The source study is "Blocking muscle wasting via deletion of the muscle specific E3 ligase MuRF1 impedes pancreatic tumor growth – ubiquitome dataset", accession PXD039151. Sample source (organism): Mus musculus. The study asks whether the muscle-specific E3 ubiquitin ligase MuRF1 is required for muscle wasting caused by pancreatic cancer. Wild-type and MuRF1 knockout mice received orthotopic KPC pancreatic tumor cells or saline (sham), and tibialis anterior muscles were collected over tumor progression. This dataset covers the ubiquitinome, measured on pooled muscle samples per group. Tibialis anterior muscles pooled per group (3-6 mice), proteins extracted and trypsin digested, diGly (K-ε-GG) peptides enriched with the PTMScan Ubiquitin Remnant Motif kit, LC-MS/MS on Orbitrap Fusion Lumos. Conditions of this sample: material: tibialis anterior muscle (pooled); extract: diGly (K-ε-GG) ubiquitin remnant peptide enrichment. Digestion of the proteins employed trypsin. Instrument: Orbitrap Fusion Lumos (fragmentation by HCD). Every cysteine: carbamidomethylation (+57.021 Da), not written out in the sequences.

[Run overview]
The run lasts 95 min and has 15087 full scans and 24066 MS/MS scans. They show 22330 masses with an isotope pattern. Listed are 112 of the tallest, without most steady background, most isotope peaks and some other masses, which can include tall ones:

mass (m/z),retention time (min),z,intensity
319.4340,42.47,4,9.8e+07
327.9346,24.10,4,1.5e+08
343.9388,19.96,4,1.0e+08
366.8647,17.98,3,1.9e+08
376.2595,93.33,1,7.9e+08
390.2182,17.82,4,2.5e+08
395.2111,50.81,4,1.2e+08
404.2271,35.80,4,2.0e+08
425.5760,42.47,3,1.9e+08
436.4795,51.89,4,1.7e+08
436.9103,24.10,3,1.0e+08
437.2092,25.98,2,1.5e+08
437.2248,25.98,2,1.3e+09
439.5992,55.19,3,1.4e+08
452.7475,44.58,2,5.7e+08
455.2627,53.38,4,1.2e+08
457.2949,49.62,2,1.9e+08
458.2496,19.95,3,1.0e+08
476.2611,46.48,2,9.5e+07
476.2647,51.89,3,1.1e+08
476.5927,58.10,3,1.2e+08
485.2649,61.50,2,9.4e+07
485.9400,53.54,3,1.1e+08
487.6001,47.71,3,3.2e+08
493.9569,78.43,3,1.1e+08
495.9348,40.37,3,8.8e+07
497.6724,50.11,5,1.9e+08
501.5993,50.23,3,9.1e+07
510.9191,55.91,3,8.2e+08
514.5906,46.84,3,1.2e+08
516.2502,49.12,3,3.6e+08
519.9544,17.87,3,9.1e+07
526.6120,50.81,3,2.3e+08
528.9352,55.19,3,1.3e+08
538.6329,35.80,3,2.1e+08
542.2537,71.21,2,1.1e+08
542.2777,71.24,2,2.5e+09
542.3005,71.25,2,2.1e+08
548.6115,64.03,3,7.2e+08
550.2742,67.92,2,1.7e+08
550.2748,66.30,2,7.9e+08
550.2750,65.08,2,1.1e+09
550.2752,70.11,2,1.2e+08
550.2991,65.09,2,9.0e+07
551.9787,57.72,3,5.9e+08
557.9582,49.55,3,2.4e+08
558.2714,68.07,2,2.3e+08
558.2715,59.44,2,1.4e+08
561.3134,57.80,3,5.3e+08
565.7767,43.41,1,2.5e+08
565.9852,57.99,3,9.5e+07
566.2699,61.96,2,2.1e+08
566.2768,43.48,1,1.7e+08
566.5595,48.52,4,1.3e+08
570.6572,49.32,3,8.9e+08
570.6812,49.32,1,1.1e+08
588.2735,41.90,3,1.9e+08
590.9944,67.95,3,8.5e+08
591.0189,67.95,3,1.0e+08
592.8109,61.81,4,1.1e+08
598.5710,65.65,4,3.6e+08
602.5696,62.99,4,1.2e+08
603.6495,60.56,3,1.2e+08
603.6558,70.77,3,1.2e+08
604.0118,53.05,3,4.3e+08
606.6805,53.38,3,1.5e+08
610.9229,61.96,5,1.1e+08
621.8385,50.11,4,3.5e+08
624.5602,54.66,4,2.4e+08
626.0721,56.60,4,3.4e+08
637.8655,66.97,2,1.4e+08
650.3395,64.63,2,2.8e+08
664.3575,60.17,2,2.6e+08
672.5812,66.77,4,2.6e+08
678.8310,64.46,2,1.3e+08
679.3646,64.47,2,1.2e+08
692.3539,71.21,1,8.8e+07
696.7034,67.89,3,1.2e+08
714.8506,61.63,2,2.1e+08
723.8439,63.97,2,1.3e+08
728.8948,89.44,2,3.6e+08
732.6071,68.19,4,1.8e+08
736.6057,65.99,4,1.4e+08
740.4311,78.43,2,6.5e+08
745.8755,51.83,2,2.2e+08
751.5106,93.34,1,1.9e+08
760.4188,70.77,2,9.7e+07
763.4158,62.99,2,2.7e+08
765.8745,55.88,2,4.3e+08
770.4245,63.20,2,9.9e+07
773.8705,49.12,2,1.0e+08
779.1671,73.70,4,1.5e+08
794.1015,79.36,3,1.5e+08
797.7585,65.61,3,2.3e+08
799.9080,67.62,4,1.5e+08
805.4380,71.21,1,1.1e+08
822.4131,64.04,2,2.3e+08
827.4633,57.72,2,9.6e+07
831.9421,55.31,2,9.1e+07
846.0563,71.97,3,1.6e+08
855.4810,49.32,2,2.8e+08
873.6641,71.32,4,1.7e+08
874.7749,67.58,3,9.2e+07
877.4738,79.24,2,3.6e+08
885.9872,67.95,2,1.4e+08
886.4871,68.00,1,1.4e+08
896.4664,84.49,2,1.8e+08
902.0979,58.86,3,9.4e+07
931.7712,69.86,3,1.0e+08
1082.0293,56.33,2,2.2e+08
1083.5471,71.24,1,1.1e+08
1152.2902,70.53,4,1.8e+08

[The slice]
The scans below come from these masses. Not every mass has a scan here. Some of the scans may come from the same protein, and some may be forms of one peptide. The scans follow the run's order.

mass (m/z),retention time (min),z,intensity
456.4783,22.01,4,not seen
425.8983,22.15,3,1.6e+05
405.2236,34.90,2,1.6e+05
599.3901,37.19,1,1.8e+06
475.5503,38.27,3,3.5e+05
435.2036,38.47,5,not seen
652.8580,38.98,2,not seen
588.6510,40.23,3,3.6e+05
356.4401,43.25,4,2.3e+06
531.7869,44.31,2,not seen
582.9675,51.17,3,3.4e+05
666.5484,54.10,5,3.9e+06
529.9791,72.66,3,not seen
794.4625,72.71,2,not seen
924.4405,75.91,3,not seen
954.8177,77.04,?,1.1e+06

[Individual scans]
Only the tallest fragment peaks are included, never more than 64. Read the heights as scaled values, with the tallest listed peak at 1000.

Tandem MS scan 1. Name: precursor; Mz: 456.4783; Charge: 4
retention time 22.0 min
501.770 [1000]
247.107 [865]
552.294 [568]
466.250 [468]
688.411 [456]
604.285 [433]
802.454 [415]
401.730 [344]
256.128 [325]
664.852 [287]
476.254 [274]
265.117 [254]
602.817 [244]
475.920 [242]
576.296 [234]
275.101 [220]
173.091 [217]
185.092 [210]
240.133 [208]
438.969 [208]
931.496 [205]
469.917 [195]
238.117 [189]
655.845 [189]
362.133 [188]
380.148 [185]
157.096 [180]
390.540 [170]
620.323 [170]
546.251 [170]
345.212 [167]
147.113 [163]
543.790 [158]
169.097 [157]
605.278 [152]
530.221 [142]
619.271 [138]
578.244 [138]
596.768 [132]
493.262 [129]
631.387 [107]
Candidate peptides: {"EYSPAATTAENGGGK(+114.04)KK": "about even, 60%", "EYSPAATTAENGGGKK(+114.04)K": "about even, 40%"}
From: Sodium/potassium-transporting ATPase subunit alpha-2 (Atp1a2, Q6PIE5)
Peaks accounted for, assuming the first:
501.770 [1000] <y9(2+)>
247.107 [865] <unknown>
552.294 [568] <y10(2+)>
466.250 [468] <y8(2+)>
688.411 [456] <y6>
604.285 [433] <unknown>
802.454 [415] <y7>
401.730 [344] <y7(2+)>
256.128 [325] <int. SPA>
664.852 [287] <y13-H2O(2+)>
476.254 [274] <unknown>
265.117 [254] <a2>
602.817 [244] <y11(2+)>
475.920 [242] <unknown>
576.296 [234] <unknown>
275.101 [220] <b2-H2O>
173.091 [217] <int. AT>
185.092 [210] <int. SP>
240.133 [208] <int. PAA>
438.969 [208] <unknown>
931.496 [205] <y8>
469.917 [195] <unknown>
238.117 [189] <int. SPA-H2O>
655.845 [189] <unknown>
362.133 [188] <b3-H2O>
380.148 [185] <b3>
157.096 [180] <int. SP-CO>
390.540 [170] <unknown>
620.323 [170] <unknown>
546.251 [170] <unknown>
345.212 [167] <unknown>
147.113 [163] <y1>
543.790 [158] <unknown>
169.097 [157] <int. PA>
605.278 [152] <unknown>
530.221 [142] <b5-H2O>
619.271 [138] <b6>
578.244 [138] <unknown>
596.768 [132] <unknown>
493.262 [129] <unknown>
631.387 [107] <y5>

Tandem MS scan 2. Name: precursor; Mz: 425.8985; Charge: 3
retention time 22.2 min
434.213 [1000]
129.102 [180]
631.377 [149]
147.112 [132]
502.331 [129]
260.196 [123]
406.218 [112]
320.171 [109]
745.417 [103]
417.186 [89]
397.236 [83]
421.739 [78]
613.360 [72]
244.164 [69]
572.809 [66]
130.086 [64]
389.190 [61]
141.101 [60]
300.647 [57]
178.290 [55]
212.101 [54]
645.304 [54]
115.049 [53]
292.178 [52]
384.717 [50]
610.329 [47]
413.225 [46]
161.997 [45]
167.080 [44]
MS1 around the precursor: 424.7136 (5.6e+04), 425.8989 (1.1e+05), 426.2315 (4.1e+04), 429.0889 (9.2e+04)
Candidate peptides: {"RYNPNEK(+114.04)LK": "almost certain, 99%"}
From: Myosin light chain kinase 2, skeletal/cardiac muscle (Mylk2, Q8VCR8)
Peaks accounted for:
434.213 [1000] <b3>
129.102 [180] <y1-H2O>
631.377 [149] <y4>
147.112 [132] <y1>
502.331 [129] <y3>
260.196 [123] <y2>
406.218 [112] <a3>
320.171 [109] <b2>
745.417 [103] <y5>
417.186 [89] <b3-NH3>
397.236 [83] <unknown>
421.739 [78] <y6(2+)>
613.360 [72] <y4-H2O>
244.164 [69] <unknown>
572.809 [66] <unknown>
130.086 [64] <y1-NH3>
389.190 [61] <unknown>
141.101 [60] <unknown>
300.647 [57] <unknown>
178.290 [55] <unknown>
212.101 [54] <int. NP>
645.304 [54] <b5>
115.049 [53] <unknown>
292.178 [52] <a2>
384.717 [50] <unknown>
610.329 [47] <unknown>
413.225 [46] <y6-NH3(2+)>
161.997 [45] <unknown>
167.080 [44] <unknown>

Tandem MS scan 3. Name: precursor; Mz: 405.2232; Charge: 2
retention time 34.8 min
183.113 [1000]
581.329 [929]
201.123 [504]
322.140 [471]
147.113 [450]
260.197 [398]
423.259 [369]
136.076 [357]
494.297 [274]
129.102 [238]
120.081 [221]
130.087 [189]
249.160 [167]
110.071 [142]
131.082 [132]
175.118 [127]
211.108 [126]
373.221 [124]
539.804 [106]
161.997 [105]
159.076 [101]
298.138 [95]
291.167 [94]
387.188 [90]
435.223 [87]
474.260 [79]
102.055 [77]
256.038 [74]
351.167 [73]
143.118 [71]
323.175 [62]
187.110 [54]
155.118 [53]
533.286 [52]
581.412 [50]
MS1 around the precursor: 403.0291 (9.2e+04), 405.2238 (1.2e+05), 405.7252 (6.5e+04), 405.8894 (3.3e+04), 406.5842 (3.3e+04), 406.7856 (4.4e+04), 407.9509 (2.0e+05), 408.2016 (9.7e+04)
Candidate peptides: {"EVSAYIK": "highly likely, 95%"}
From: Elongation factor 1-alpha 2 (Eef1a2, P62631)
Peaks accounted for:
183.113 [1000] <unknown>
581.329 [929] <y5>
201.123 [504] <a2>
322.140 [471] <int. SAY>
147.113 [450] <y1>
260.197 [398] <y2>
423.259 [369] <y3>
136.076 [357] <Imm-Y>
494.297 [274] <y4>
129.102 [238] <y1-H2O>
120.081 [221] <unknown>
130.087 [189] <y1-NH3>
249.160 [167] <unknown>
110.071 [142] <unknown>
131.082 [132] <int. SA-CO>
175.118 [127] <unknown>
211.108 [126] <b2-H2O>
373.221 [124] <unknown>
539.804 [106] <unknown>
161.997 [105] <unknown>
159.076 [101] <int. SA>
298.138 [95] <b3-H2O>
291.167 [94] <y5(2+)>
387.188 [90] <b4>
435.223 [87] <int. SAYI>
474.260 [79] <unknown>
102.055 [77] <a1>
256.038 [74] <unknown>
351.167 [73] <unknown>
143.118 [71] <unknown>
323.175 [62] <unknown>
187.110 [54] <unknown>
155.118 [53] <unknown>
533.286 [52] <unknown>
581.412 [50] <unknown>

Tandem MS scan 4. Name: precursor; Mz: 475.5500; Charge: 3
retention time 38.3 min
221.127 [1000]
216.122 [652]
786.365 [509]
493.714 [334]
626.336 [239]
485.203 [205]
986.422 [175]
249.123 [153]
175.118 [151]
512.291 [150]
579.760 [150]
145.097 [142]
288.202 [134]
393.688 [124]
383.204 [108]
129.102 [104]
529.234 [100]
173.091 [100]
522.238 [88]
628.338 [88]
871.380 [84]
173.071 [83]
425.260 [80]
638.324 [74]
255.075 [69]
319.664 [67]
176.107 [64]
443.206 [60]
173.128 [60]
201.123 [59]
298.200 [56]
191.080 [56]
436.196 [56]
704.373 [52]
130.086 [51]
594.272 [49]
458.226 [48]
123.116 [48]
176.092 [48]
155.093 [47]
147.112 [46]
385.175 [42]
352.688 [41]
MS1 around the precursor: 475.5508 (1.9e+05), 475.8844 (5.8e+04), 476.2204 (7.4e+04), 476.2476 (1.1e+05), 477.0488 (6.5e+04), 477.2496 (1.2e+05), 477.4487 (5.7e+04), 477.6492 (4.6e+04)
Candidate peptides: no peptide assigned

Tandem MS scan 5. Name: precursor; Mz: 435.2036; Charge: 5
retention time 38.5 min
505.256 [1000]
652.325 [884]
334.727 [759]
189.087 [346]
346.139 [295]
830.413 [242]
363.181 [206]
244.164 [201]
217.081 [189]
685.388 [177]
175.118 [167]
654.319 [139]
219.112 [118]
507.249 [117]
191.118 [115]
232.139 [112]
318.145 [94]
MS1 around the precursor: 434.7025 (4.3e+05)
Candidate peptides: unassigned

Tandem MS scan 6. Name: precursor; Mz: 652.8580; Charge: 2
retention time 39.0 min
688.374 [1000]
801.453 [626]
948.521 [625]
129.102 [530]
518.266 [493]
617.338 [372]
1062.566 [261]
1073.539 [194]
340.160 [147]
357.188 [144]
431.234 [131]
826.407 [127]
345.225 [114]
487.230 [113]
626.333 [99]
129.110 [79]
Candidate peptides: {"K(+114.04)NFIAVSAANR": "almost certain, 99%"}
From: Myosin light chain kinase 2, skeletal/cardiac muscle (Mylk2, Q8VCR8)
Peaks accounted for:
688.374 [1000] <b5>
801.453 [626] <y8>
948.521 [625] <y9>
129.102 [530] <unknown>
518.266 [493] <y5>
617.338 [372] <b4>
1062.566 [261] <y10>
1073.539 [194] <unknown>
340.160 [147] <b2-NH3>
357.188 [144] <b2>
431.234 [131] <y4>
826.407 [127] <unknown>
345.225 [114] <unknown>
487.230 [113] <b3-NH3>
626.333 [99] <unknown>
129.110 [79] <unknown>

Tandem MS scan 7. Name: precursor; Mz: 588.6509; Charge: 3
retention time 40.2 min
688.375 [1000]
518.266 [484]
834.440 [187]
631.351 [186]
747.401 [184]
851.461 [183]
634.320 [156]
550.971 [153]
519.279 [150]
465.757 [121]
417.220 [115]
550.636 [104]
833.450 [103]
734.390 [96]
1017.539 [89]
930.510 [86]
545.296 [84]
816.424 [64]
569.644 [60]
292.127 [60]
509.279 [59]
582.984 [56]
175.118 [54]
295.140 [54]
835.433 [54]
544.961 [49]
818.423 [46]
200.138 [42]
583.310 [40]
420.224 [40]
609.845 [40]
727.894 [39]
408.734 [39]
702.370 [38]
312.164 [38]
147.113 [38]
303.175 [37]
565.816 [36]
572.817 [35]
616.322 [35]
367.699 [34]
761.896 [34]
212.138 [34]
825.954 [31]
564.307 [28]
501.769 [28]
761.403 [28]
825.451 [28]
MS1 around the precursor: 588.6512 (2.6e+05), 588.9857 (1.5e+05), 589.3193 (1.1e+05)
Candidate peptides: {"KYQVDLSK(+114.04)GLTNQR": "almost certain, 99%"}
From: Sodium/potassium-transporting ATPase subunit alpha-2 (Atp1a2, Q6PIE5)
Peaks accounted for:
688.375 [1000] <y6>
518.266 [484] <y4>
834.440 [187] <b7>
631.351 [186] <y5>
747.401 [184] <b6>
851.461 [183] <unknown>
634.320 [156] <b5>
550.971 [153] <unknown>
519.279 [150] <unknown>
465.757 [121] <y7(2+)>
417.220 [115] <y3>
550.636 [104] <unknown>
833.450 [103] <unknown>
734.390 [96] <unknown>
1017.539 [89] <y8>
930.510 [86] <y7>
545.296 [84] <unknown>
816.424 [64] <b7-H2O>
569.644 [60] <unknown>
292.127 [60] <int. YQ>
509.279 [59] <y8(2+)>
582.984 [56] <parent-NH3(3+)>
175.118 [54] <y1>
295.140 [54] <unknown>
835.433 [54] <unknown>
544.961 [49] <unknown>
818.423 [46] <y13(2+)>
200.138 [42] <unknown>
583.310 [40] <unknown>
420.224 [40] <b3>
609.845 [40] <unknown>
727.894 [39] <y12-H2O(2+)>
408.734 [39] <unknown>
702.370 [38] <unknown>
312.164 [38] <unknown>
147.113 [38] <unknown>
303.175 [37] <y2>
565.816 [36] <y9(2+)>
572.817 [35] <unknown>
616.322 [35] <unknown>
367.699 [34] <unknown>
761.896 [34] <unknown>
212.138 [34] <unknown>
825.954 [31] <unknown>
564.307 [28] <unknown>
501.769 [28] <unknown>
761.403 [28] <unknown>
825.451 [28] <unknown>

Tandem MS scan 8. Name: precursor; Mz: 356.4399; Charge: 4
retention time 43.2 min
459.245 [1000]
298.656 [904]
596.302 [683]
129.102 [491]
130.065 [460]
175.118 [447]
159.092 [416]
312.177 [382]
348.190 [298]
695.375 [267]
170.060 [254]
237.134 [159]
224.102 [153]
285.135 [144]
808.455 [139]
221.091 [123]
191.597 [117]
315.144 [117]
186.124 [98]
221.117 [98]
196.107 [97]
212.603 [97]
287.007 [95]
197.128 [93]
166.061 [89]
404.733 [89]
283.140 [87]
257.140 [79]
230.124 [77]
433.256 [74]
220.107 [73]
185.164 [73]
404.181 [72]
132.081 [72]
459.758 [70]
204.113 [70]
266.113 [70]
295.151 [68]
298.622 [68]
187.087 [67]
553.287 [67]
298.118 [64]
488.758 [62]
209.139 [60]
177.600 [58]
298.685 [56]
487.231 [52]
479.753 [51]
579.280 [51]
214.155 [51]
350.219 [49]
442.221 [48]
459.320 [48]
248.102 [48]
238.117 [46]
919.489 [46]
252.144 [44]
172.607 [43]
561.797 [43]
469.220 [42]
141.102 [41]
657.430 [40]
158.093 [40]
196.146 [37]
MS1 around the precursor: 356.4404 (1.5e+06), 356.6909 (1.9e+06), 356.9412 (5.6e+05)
Candidate peptides: {"DGKWQIVHFHR": "almost certain, 99%"}
From: Calcium/calmodulin-dependent protein kinase type II subunit alpha (Camk2a, P11798)
Peaks accounted for:
459.245 [1000] <y3>
298.656 [904] <y4(2+)>
596.302 [683] <y4>
129.102 [491] <unknown>
130.065 [460] <unknown>
175.118 [447] <y1>
159.092 [416] <Imm-W>
312.177 [382] <y2>
348.190 [298] <y5(2+)>
695.375 [267] <y5>
170.060 [254] <unknown>
237.134 [159] <int. VH>
224.102 [153] <unknown>
285.135 [144] <int. HF>
808.455 [139] <y6>
221.091 [123] <unknown>
191.597 [117] <unknown>
315.144 [117] <int. WQ>
186.124 [98] <int. GK>
221.117 [98] <unknown>
196.107 [97] <unknown>
212.603 [97] <unknown>
287.007 [95] <unknown>
197.128 [93] <unknown>
166.061 [89] <unknown>
404.733 [89] <y6(2+)>
283.140 [87] <b3-H2O>
257.140 [79] <int. HF-CO>
230.124 [77] <y3(2+)>
433.256 [74] <unknown>
220.107 [73] <unknown>
185.164 [73] <unknown>
404.181 [72] <unknown>
132.081 [72] <unknown>
459.758 [70] <unknown>
204.113 [70] <unknown>
266.113 [70] <unknown>
295.151 [68] <y2-NH3>
298.622 [68] <unknown>
187.087 [67] <unknown>
553.287 [67] <y8-NH3(2+)>
298.118 [64] <unknown>
488.758 [62] <unknown>
209.139 [60] <int. VH-CO>
177.600 [58] <unknown>
298.685 [56] <unknown>
487.231 [52] <b4>
479.753 [51] <unknown>
579.280 [51] <y4-NH3>
214.155 [51] <unknown>
350.219 [49] <int. IVH>
442.221 [48] <y3-NH3>
459.320 [48] <unknown>
248.102 [48] <unknown>
238.117 [46] <unknown>
919.489 [46] <y7-NH3>
252.144 [44] <unknown>
172.607 [43] <unknown>
561.797 [43] <y8(2+)>
469.220 [42] <b4-H2O>
141.102 [41] <unknown>
657.430 [40] <unknown>
158.093 [40] <y1-NH3>
196.146 [37] <unknown>

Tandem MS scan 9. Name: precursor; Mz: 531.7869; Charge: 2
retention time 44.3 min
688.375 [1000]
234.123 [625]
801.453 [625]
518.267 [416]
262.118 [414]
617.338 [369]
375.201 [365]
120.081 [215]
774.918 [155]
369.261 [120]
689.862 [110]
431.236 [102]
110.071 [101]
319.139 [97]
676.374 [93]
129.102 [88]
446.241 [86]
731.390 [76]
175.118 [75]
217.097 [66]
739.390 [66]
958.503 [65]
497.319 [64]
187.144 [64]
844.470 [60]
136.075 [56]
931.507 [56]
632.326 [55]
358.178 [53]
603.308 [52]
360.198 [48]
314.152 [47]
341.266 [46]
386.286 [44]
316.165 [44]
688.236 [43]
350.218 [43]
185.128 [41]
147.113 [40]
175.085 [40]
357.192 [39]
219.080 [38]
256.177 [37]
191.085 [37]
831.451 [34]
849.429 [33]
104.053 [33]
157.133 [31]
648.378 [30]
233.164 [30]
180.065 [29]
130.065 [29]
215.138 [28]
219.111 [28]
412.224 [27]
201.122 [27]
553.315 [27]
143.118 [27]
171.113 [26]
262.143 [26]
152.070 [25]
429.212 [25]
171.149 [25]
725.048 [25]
Compared with scan 6, this peptide measures about 242.14 Da lighter. The peaks in common include that scan's y4, y5 and y8. Moved by the same mass: that scan's b4 to 375.201 (b3 here), b5 to 446.241 (b4 here).
Candidate peptides: {"NFIAVSAANR": "almost certain, 99%"}
From: Myosin light chain kinase 2, skeletal/cardiac muscle (Mylk2, Q8VCR8)
Peaks accounted for:
688.375 [1000] <y7>
234.123 [625] <a2>
801.453 [625] <y8>
518.267 [416] <y5>
262.118 [414] <b2>
617.338 [369] <y6>
375.201 [365] <b3>
120.081 [215] <Imm-F>
774.918 [155] <unknown>
369.261 [120] <unknown>
689.862 [110] <unknown>
431.236 [102] <y4>
110.071 [101] <unknown>
319.139 [97] <unknown>
676.374 [93] <unknown>
129.102 [88] <unknown>
446.241 [86] <b4>
731.390 [76] <unknown>
175.118 [75] <y1>
217.097 [66] <unknown>
739.390 [66] <unknown>
958.503 [65] <unknown>
497.319 [64] <unknown>
187.144 [64] <unknown>
844.470 [60] <unknown>
136.075 [56] <unknown>
931.507 [56] <unknown>
632.326 [55] <unknown>
358.178 [53] <b3-NH3>
603.308 [52] <unknown>
360.198 [48] <y3>
314.152 [47] <unknown>
341.266 [46] <unknown>
386.286 [44] <unknown>
316.165 [44] <unknown>
688.236 [43] <unknown>
350.218 [43] <unknown>
185.128 [41] <int. IA>
147.113 [40] <unknown>
175.085 [40] <unknown>
357.192 [39] <b3-H2O>
219.080 [38] <unknown>
256.177 [37] <unknown>
191.085 [37] <unknown>
831.451 [34] <unknown>
849.429 [33] <unknown>
104.053 [33] <unknown>
157.133 [31] <int. IA-CO>
648.378 [30] <unknown>
233.164 [30] <unknown>
180.065 [29] <unknown>
130.065 [29] <unknown>
215.138 [28] <unknown>
219.111 [28] <unknown>
412.224 [27] <unknown>
201.122 [27] <unknown>
553.315 [27] <unknown>
143.118 [27] <int. AV-CO>
171.113 [26] <int. AV>
262.143 [26] <unknown>
152.070 [25] <unknown>
429.212 [25] <b4-NH3>
171.149 [25] <unknown>
725.048 [25] <unknown>

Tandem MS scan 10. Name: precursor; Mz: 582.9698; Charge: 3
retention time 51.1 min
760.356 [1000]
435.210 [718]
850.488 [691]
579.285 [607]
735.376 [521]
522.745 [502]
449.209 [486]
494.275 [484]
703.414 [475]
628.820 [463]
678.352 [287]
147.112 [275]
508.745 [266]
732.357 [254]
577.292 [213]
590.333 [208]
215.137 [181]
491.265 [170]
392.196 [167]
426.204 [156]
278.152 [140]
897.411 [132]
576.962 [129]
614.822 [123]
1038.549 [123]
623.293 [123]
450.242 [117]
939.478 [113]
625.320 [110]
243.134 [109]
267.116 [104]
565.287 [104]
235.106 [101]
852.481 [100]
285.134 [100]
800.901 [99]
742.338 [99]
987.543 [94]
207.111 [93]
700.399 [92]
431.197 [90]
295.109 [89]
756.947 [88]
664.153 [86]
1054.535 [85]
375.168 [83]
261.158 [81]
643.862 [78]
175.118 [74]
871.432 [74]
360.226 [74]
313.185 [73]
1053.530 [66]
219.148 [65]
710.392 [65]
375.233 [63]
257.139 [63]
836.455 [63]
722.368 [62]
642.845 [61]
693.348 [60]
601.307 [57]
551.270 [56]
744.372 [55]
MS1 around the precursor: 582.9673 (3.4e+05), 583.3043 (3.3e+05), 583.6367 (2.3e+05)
Candidate peptides: no confident match
Several fragments fit a peptide of similar m/z: FREWHHFLVVNMK/3 at m/z 581.64, with 147.112 is y1; 278.152 is y2; 392.196 is y3; 491.265 is y4; 590.333 is y5; 703.414 is y6; 850.488 is y7; 987.543 is y8

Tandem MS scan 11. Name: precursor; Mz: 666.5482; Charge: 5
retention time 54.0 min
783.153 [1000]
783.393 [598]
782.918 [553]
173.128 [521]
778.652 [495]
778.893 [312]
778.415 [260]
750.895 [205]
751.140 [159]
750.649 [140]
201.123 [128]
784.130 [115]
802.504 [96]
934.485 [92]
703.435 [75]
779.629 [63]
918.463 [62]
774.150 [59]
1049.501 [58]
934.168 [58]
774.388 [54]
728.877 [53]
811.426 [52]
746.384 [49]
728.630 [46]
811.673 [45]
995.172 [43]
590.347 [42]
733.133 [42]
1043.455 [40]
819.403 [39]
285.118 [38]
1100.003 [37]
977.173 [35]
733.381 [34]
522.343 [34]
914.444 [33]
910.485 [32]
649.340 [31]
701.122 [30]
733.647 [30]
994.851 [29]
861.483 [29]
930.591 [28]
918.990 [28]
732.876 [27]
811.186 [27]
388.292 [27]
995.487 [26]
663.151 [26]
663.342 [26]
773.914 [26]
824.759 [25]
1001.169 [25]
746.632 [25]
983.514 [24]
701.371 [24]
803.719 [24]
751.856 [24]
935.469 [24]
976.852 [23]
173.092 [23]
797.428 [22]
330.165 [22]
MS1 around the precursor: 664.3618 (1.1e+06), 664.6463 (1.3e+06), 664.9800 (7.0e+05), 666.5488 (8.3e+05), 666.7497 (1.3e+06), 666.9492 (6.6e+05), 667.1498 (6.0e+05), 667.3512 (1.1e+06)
Candidate peptides: unassigned

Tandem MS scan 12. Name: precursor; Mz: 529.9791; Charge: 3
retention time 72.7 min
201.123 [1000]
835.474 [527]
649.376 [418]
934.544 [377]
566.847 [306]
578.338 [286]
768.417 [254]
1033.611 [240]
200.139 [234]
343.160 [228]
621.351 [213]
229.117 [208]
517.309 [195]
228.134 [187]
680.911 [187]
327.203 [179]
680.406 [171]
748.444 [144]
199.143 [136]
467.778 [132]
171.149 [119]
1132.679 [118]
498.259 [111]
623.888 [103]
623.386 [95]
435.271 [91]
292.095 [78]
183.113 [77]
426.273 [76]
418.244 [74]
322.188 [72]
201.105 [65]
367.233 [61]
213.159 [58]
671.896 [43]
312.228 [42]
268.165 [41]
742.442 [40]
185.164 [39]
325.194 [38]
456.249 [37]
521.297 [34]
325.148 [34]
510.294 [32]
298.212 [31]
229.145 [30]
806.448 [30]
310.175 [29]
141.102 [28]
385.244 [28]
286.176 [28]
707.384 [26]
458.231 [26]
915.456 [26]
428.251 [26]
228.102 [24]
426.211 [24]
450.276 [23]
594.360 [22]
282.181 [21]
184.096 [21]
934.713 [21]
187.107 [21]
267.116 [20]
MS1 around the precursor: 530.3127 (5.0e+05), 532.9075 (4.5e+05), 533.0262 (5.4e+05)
Candidate peptides: {"DLNIVVVSVAGAFRK": "almost certain, 99%"}
From: Atlastin-2 (Atl2, Q6PA06)
Peaks accounted for:
201.123 [1000] <a2>
835.474 [527] <y8>
649.376 [418] <y6>
934.544 [377] <y9>
566.847 [306] <y11(2+)>
578.338 [286] <y5>
768.417 [254] <unknown>
1033.611 [240] <y10>
200.139 [234] <int. LN-CO>
343.160 [228] <b3>
621.351 [213] <unknown>
229.117 [208] <b2>
517.309 [195] <y10(2+)>
228.134 [187] <int. LN>
680.911 [187] <y13(2+) iso1>
327.203 [179] <int. NIV>
680.406 [171] <y13(2+)>
748.444 [144] <y7>
199.143 [136] <int. VV>
467.778 [132] <y9(2+)>
171.149 [119] <int. VV-CO>
1132.679 [118] <y11>
498.259 [111] <unknown>
623.888 [103] <y12(2+) iso1>
623.386 [95] <y12(2+)>
435.271 [91] <unknown>
292.095 [78] <unknown>
183.113 [77] <unknown>
426.273 [76] <int. NIVV>
418.244 [74] <y8(2+)>
322.188 [72] <unknown>
201.105 [65] <unknown>
367.233 [61] <unknown>
213.159 [58] <int. IV>
671.896 [43] <y13-NH3(2+)>
312.228 [42] <int. IVV>
268.165 [41] <int. VVS-H2O>
742.442 [40] <unknown>
185.164 [39] <int. IV-CO>
325.194 [38] <y6(2+)>
456.249 [37] <unknown>
521.297 [34] <unknown>
325.148 [34] <b3-H2O>
510.294 [32] <unknown>
298.212 [31] <int. VVV>
229.145 [30] <unknown>
806.448 [30] <unknown>
310.175 [29] <unknown>
141.102 [28] <unknown>
385.244 [28] <int. VVVS>
286.176 [28] <int. VVS>
707.384 [26] <unknown>
458.231 [26] <unknown>
915.456 [26] <unknown>
428.251 [26] <unknown>
228.102 [24] <unknown>
426.211 [24] <unknown>
450.276 [23] <y3>
594.360 [22] <unknown>
282.181 [21] <unknown>
184.096 [21] <unknown>
934.713 [21] <unknown>
187.107 [21] <int. VS>
267.116 [20] <unknown>

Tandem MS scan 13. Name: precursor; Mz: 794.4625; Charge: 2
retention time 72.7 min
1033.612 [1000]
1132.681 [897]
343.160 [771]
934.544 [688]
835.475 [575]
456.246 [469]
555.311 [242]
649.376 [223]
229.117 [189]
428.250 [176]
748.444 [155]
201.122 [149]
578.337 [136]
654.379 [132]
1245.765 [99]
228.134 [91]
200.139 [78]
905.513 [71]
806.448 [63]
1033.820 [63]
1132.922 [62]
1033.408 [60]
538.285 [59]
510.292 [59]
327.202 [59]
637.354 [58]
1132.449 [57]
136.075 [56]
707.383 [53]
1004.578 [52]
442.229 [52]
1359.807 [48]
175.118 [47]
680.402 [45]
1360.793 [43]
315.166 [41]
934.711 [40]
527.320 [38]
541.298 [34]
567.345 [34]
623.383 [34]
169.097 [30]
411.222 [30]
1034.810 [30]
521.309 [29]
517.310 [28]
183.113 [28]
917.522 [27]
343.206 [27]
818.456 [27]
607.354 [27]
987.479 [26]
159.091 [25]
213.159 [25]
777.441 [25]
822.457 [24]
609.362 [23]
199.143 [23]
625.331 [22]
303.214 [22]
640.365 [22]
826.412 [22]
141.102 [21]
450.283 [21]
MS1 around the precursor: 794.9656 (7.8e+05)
The same neutral mass as scan 12, at another charge and at about the same time. Shared peaks include that scan's y7, y8, y9, y10, y10(2+), y11, y12(2+) and y13(2+).
Candidate peptides: {"DLNIVVVSVAGAFRK": "almost certain, 99%"}
From: Atlastin-2 (Atl2, Q6PA06)
Peaks accounted for:
1033.612 [1000] <y10>
1132.681 [897] <y11>
343.160 [771] <b3>
934.544 [688] <y9>
835.475 [575] <y8>
456.246 [469] <b4>
555.311 [242] <b5>
649.376 [223] <y6>
229.117 [189] <b2>
428.250 [176] <a4>
748.444 [155] <y7>
201.122 [149] <a2>
578.337 [136] <y5>
654.379 [132] <b6>
1245.765 [99] <y12>
228.134 [91] <int. LN>
200.139 [78] <int. LN-CO>
905.513 [71] <unknown>
806.448 [63] <unknown>
1033.820 [63] <unknown>
1132.922 [62] <unknown>
1033.408 [60] <unknown>
538.285 [59] <b5-NH3>
510.292 [59] <unknown>
327.202 [59] <int. NIV>
637.354 [58] <b6-NH3>
1132.449 [57] <unknown>
136.075 [56] <unknown>
707.383 [53] <unknown>
1004.578 [52] <unknown>
442.229 [52] <unknown>
1359.807 [48] <y13>
175.118 [47] <unknown>
680.402 [45] <y13(2+)>
1360.793 [43] <unknown>
315.166 [41] <a3>
934.711 [40] <unknown>
527.320 [38] <a5>
541.298 [34] <unknown>
567.345 [34] <unknown>
623.383 [34] <y12(2+)>
169.097 [30] <unknown>
411.222 [30] <unknown>
1034.810 [30] <unknown>
521.309 [29] <unknown>
517.310 [28] <y10(2+)>
183.113 [28] <unknown>
917.522 [27] <y9-NH3>
343.206 [27] <unknown>
818.456 [27] <y8-NH3>
607.354 [27] <unknown>
987.479 [26] <unknown>
159.091 [25] <unknown>
213.159 [25] <int. IV>
777.441 [25] <unknown>
822.457 [24] <unknown>
609.362 [23] <unknown>
199.143 [23] <int. VV>
625.331 [22] <unknown>
303.214 [22] <y2>
640.365 [22] <unknown>
826.412 [22] <unknown>
141.102 [21] <unknown>
450.283 [21] <y3>

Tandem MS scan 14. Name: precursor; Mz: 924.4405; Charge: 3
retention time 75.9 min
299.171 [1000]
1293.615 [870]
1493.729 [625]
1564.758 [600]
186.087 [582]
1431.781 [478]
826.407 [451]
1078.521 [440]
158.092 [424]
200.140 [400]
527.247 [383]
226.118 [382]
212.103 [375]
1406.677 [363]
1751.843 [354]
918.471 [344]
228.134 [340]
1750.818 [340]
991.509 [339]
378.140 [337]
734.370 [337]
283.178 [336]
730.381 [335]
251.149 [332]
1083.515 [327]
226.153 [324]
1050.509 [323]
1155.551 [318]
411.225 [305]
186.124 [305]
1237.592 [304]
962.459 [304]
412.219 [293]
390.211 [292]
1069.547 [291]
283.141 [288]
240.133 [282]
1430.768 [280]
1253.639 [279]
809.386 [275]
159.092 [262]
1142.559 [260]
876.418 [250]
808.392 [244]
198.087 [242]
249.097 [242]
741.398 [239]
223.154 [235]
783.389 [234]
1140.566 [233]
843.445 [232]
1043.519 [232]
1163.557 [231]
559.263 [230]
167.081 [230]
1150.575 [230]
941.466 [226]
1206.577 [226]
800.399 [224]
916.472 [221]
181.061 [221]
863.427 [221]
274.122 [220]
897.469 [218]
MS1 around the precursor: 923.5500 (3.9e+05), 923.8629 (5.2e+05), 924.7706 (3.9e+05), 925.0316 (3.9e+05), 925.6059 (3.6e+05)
Candidate peptides: no confident match

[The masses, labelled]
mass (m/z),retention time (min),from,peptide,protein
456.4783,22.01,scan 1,EYSPAATTAENGGGK(+114.04)KK (site uncertain),Atp1a2
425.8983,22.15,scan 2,RYNPNEK(+114.04)LK,Mylk2
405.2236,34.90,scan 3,EVSAYIK,Eef1a2
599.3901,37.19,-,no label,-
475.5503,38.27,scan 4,no label,-
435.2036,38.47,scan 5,no label,-
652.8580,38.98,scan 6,K(+114.04)NFIAVSAANR,Mylk2
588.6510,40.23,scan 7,KYQVDLSK(+114.04)GLTNQR,Atp1a2
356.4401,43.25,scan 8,DGKWQIVHFHR,Camk2a
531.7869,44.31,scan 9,NFIAVSAANR,Mylk2
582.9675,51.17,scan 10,no label,-
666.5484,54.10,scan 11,no label,-
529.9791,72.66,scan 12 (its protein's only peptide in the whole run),DLNIVVVSVAGAFRK,Atl2 (rests on one peptide)
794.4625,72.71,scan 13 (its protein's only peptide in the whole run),DLNIVVVSVAGAFRK,Atl2 (rests on one peptide)
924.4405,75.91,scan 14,no label,-
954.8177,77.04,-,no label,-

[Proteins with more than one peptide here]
- Scans 1 and 7: 2 peptides of Sodium/potassium-transporting ATPase subunit alpha-2 (Atp1a2, Q6PIE5). These scans cover residues 8-24 and 52-65 of its 1020 residues.
- Scans 2, 6 and 9: 3 peptides of Myosin light chain kinase 2, skeletal/cardiac muscle (Mylk2, Q8VCR8). These scans cover residues 449-457 and 588-598 of its 613 residues.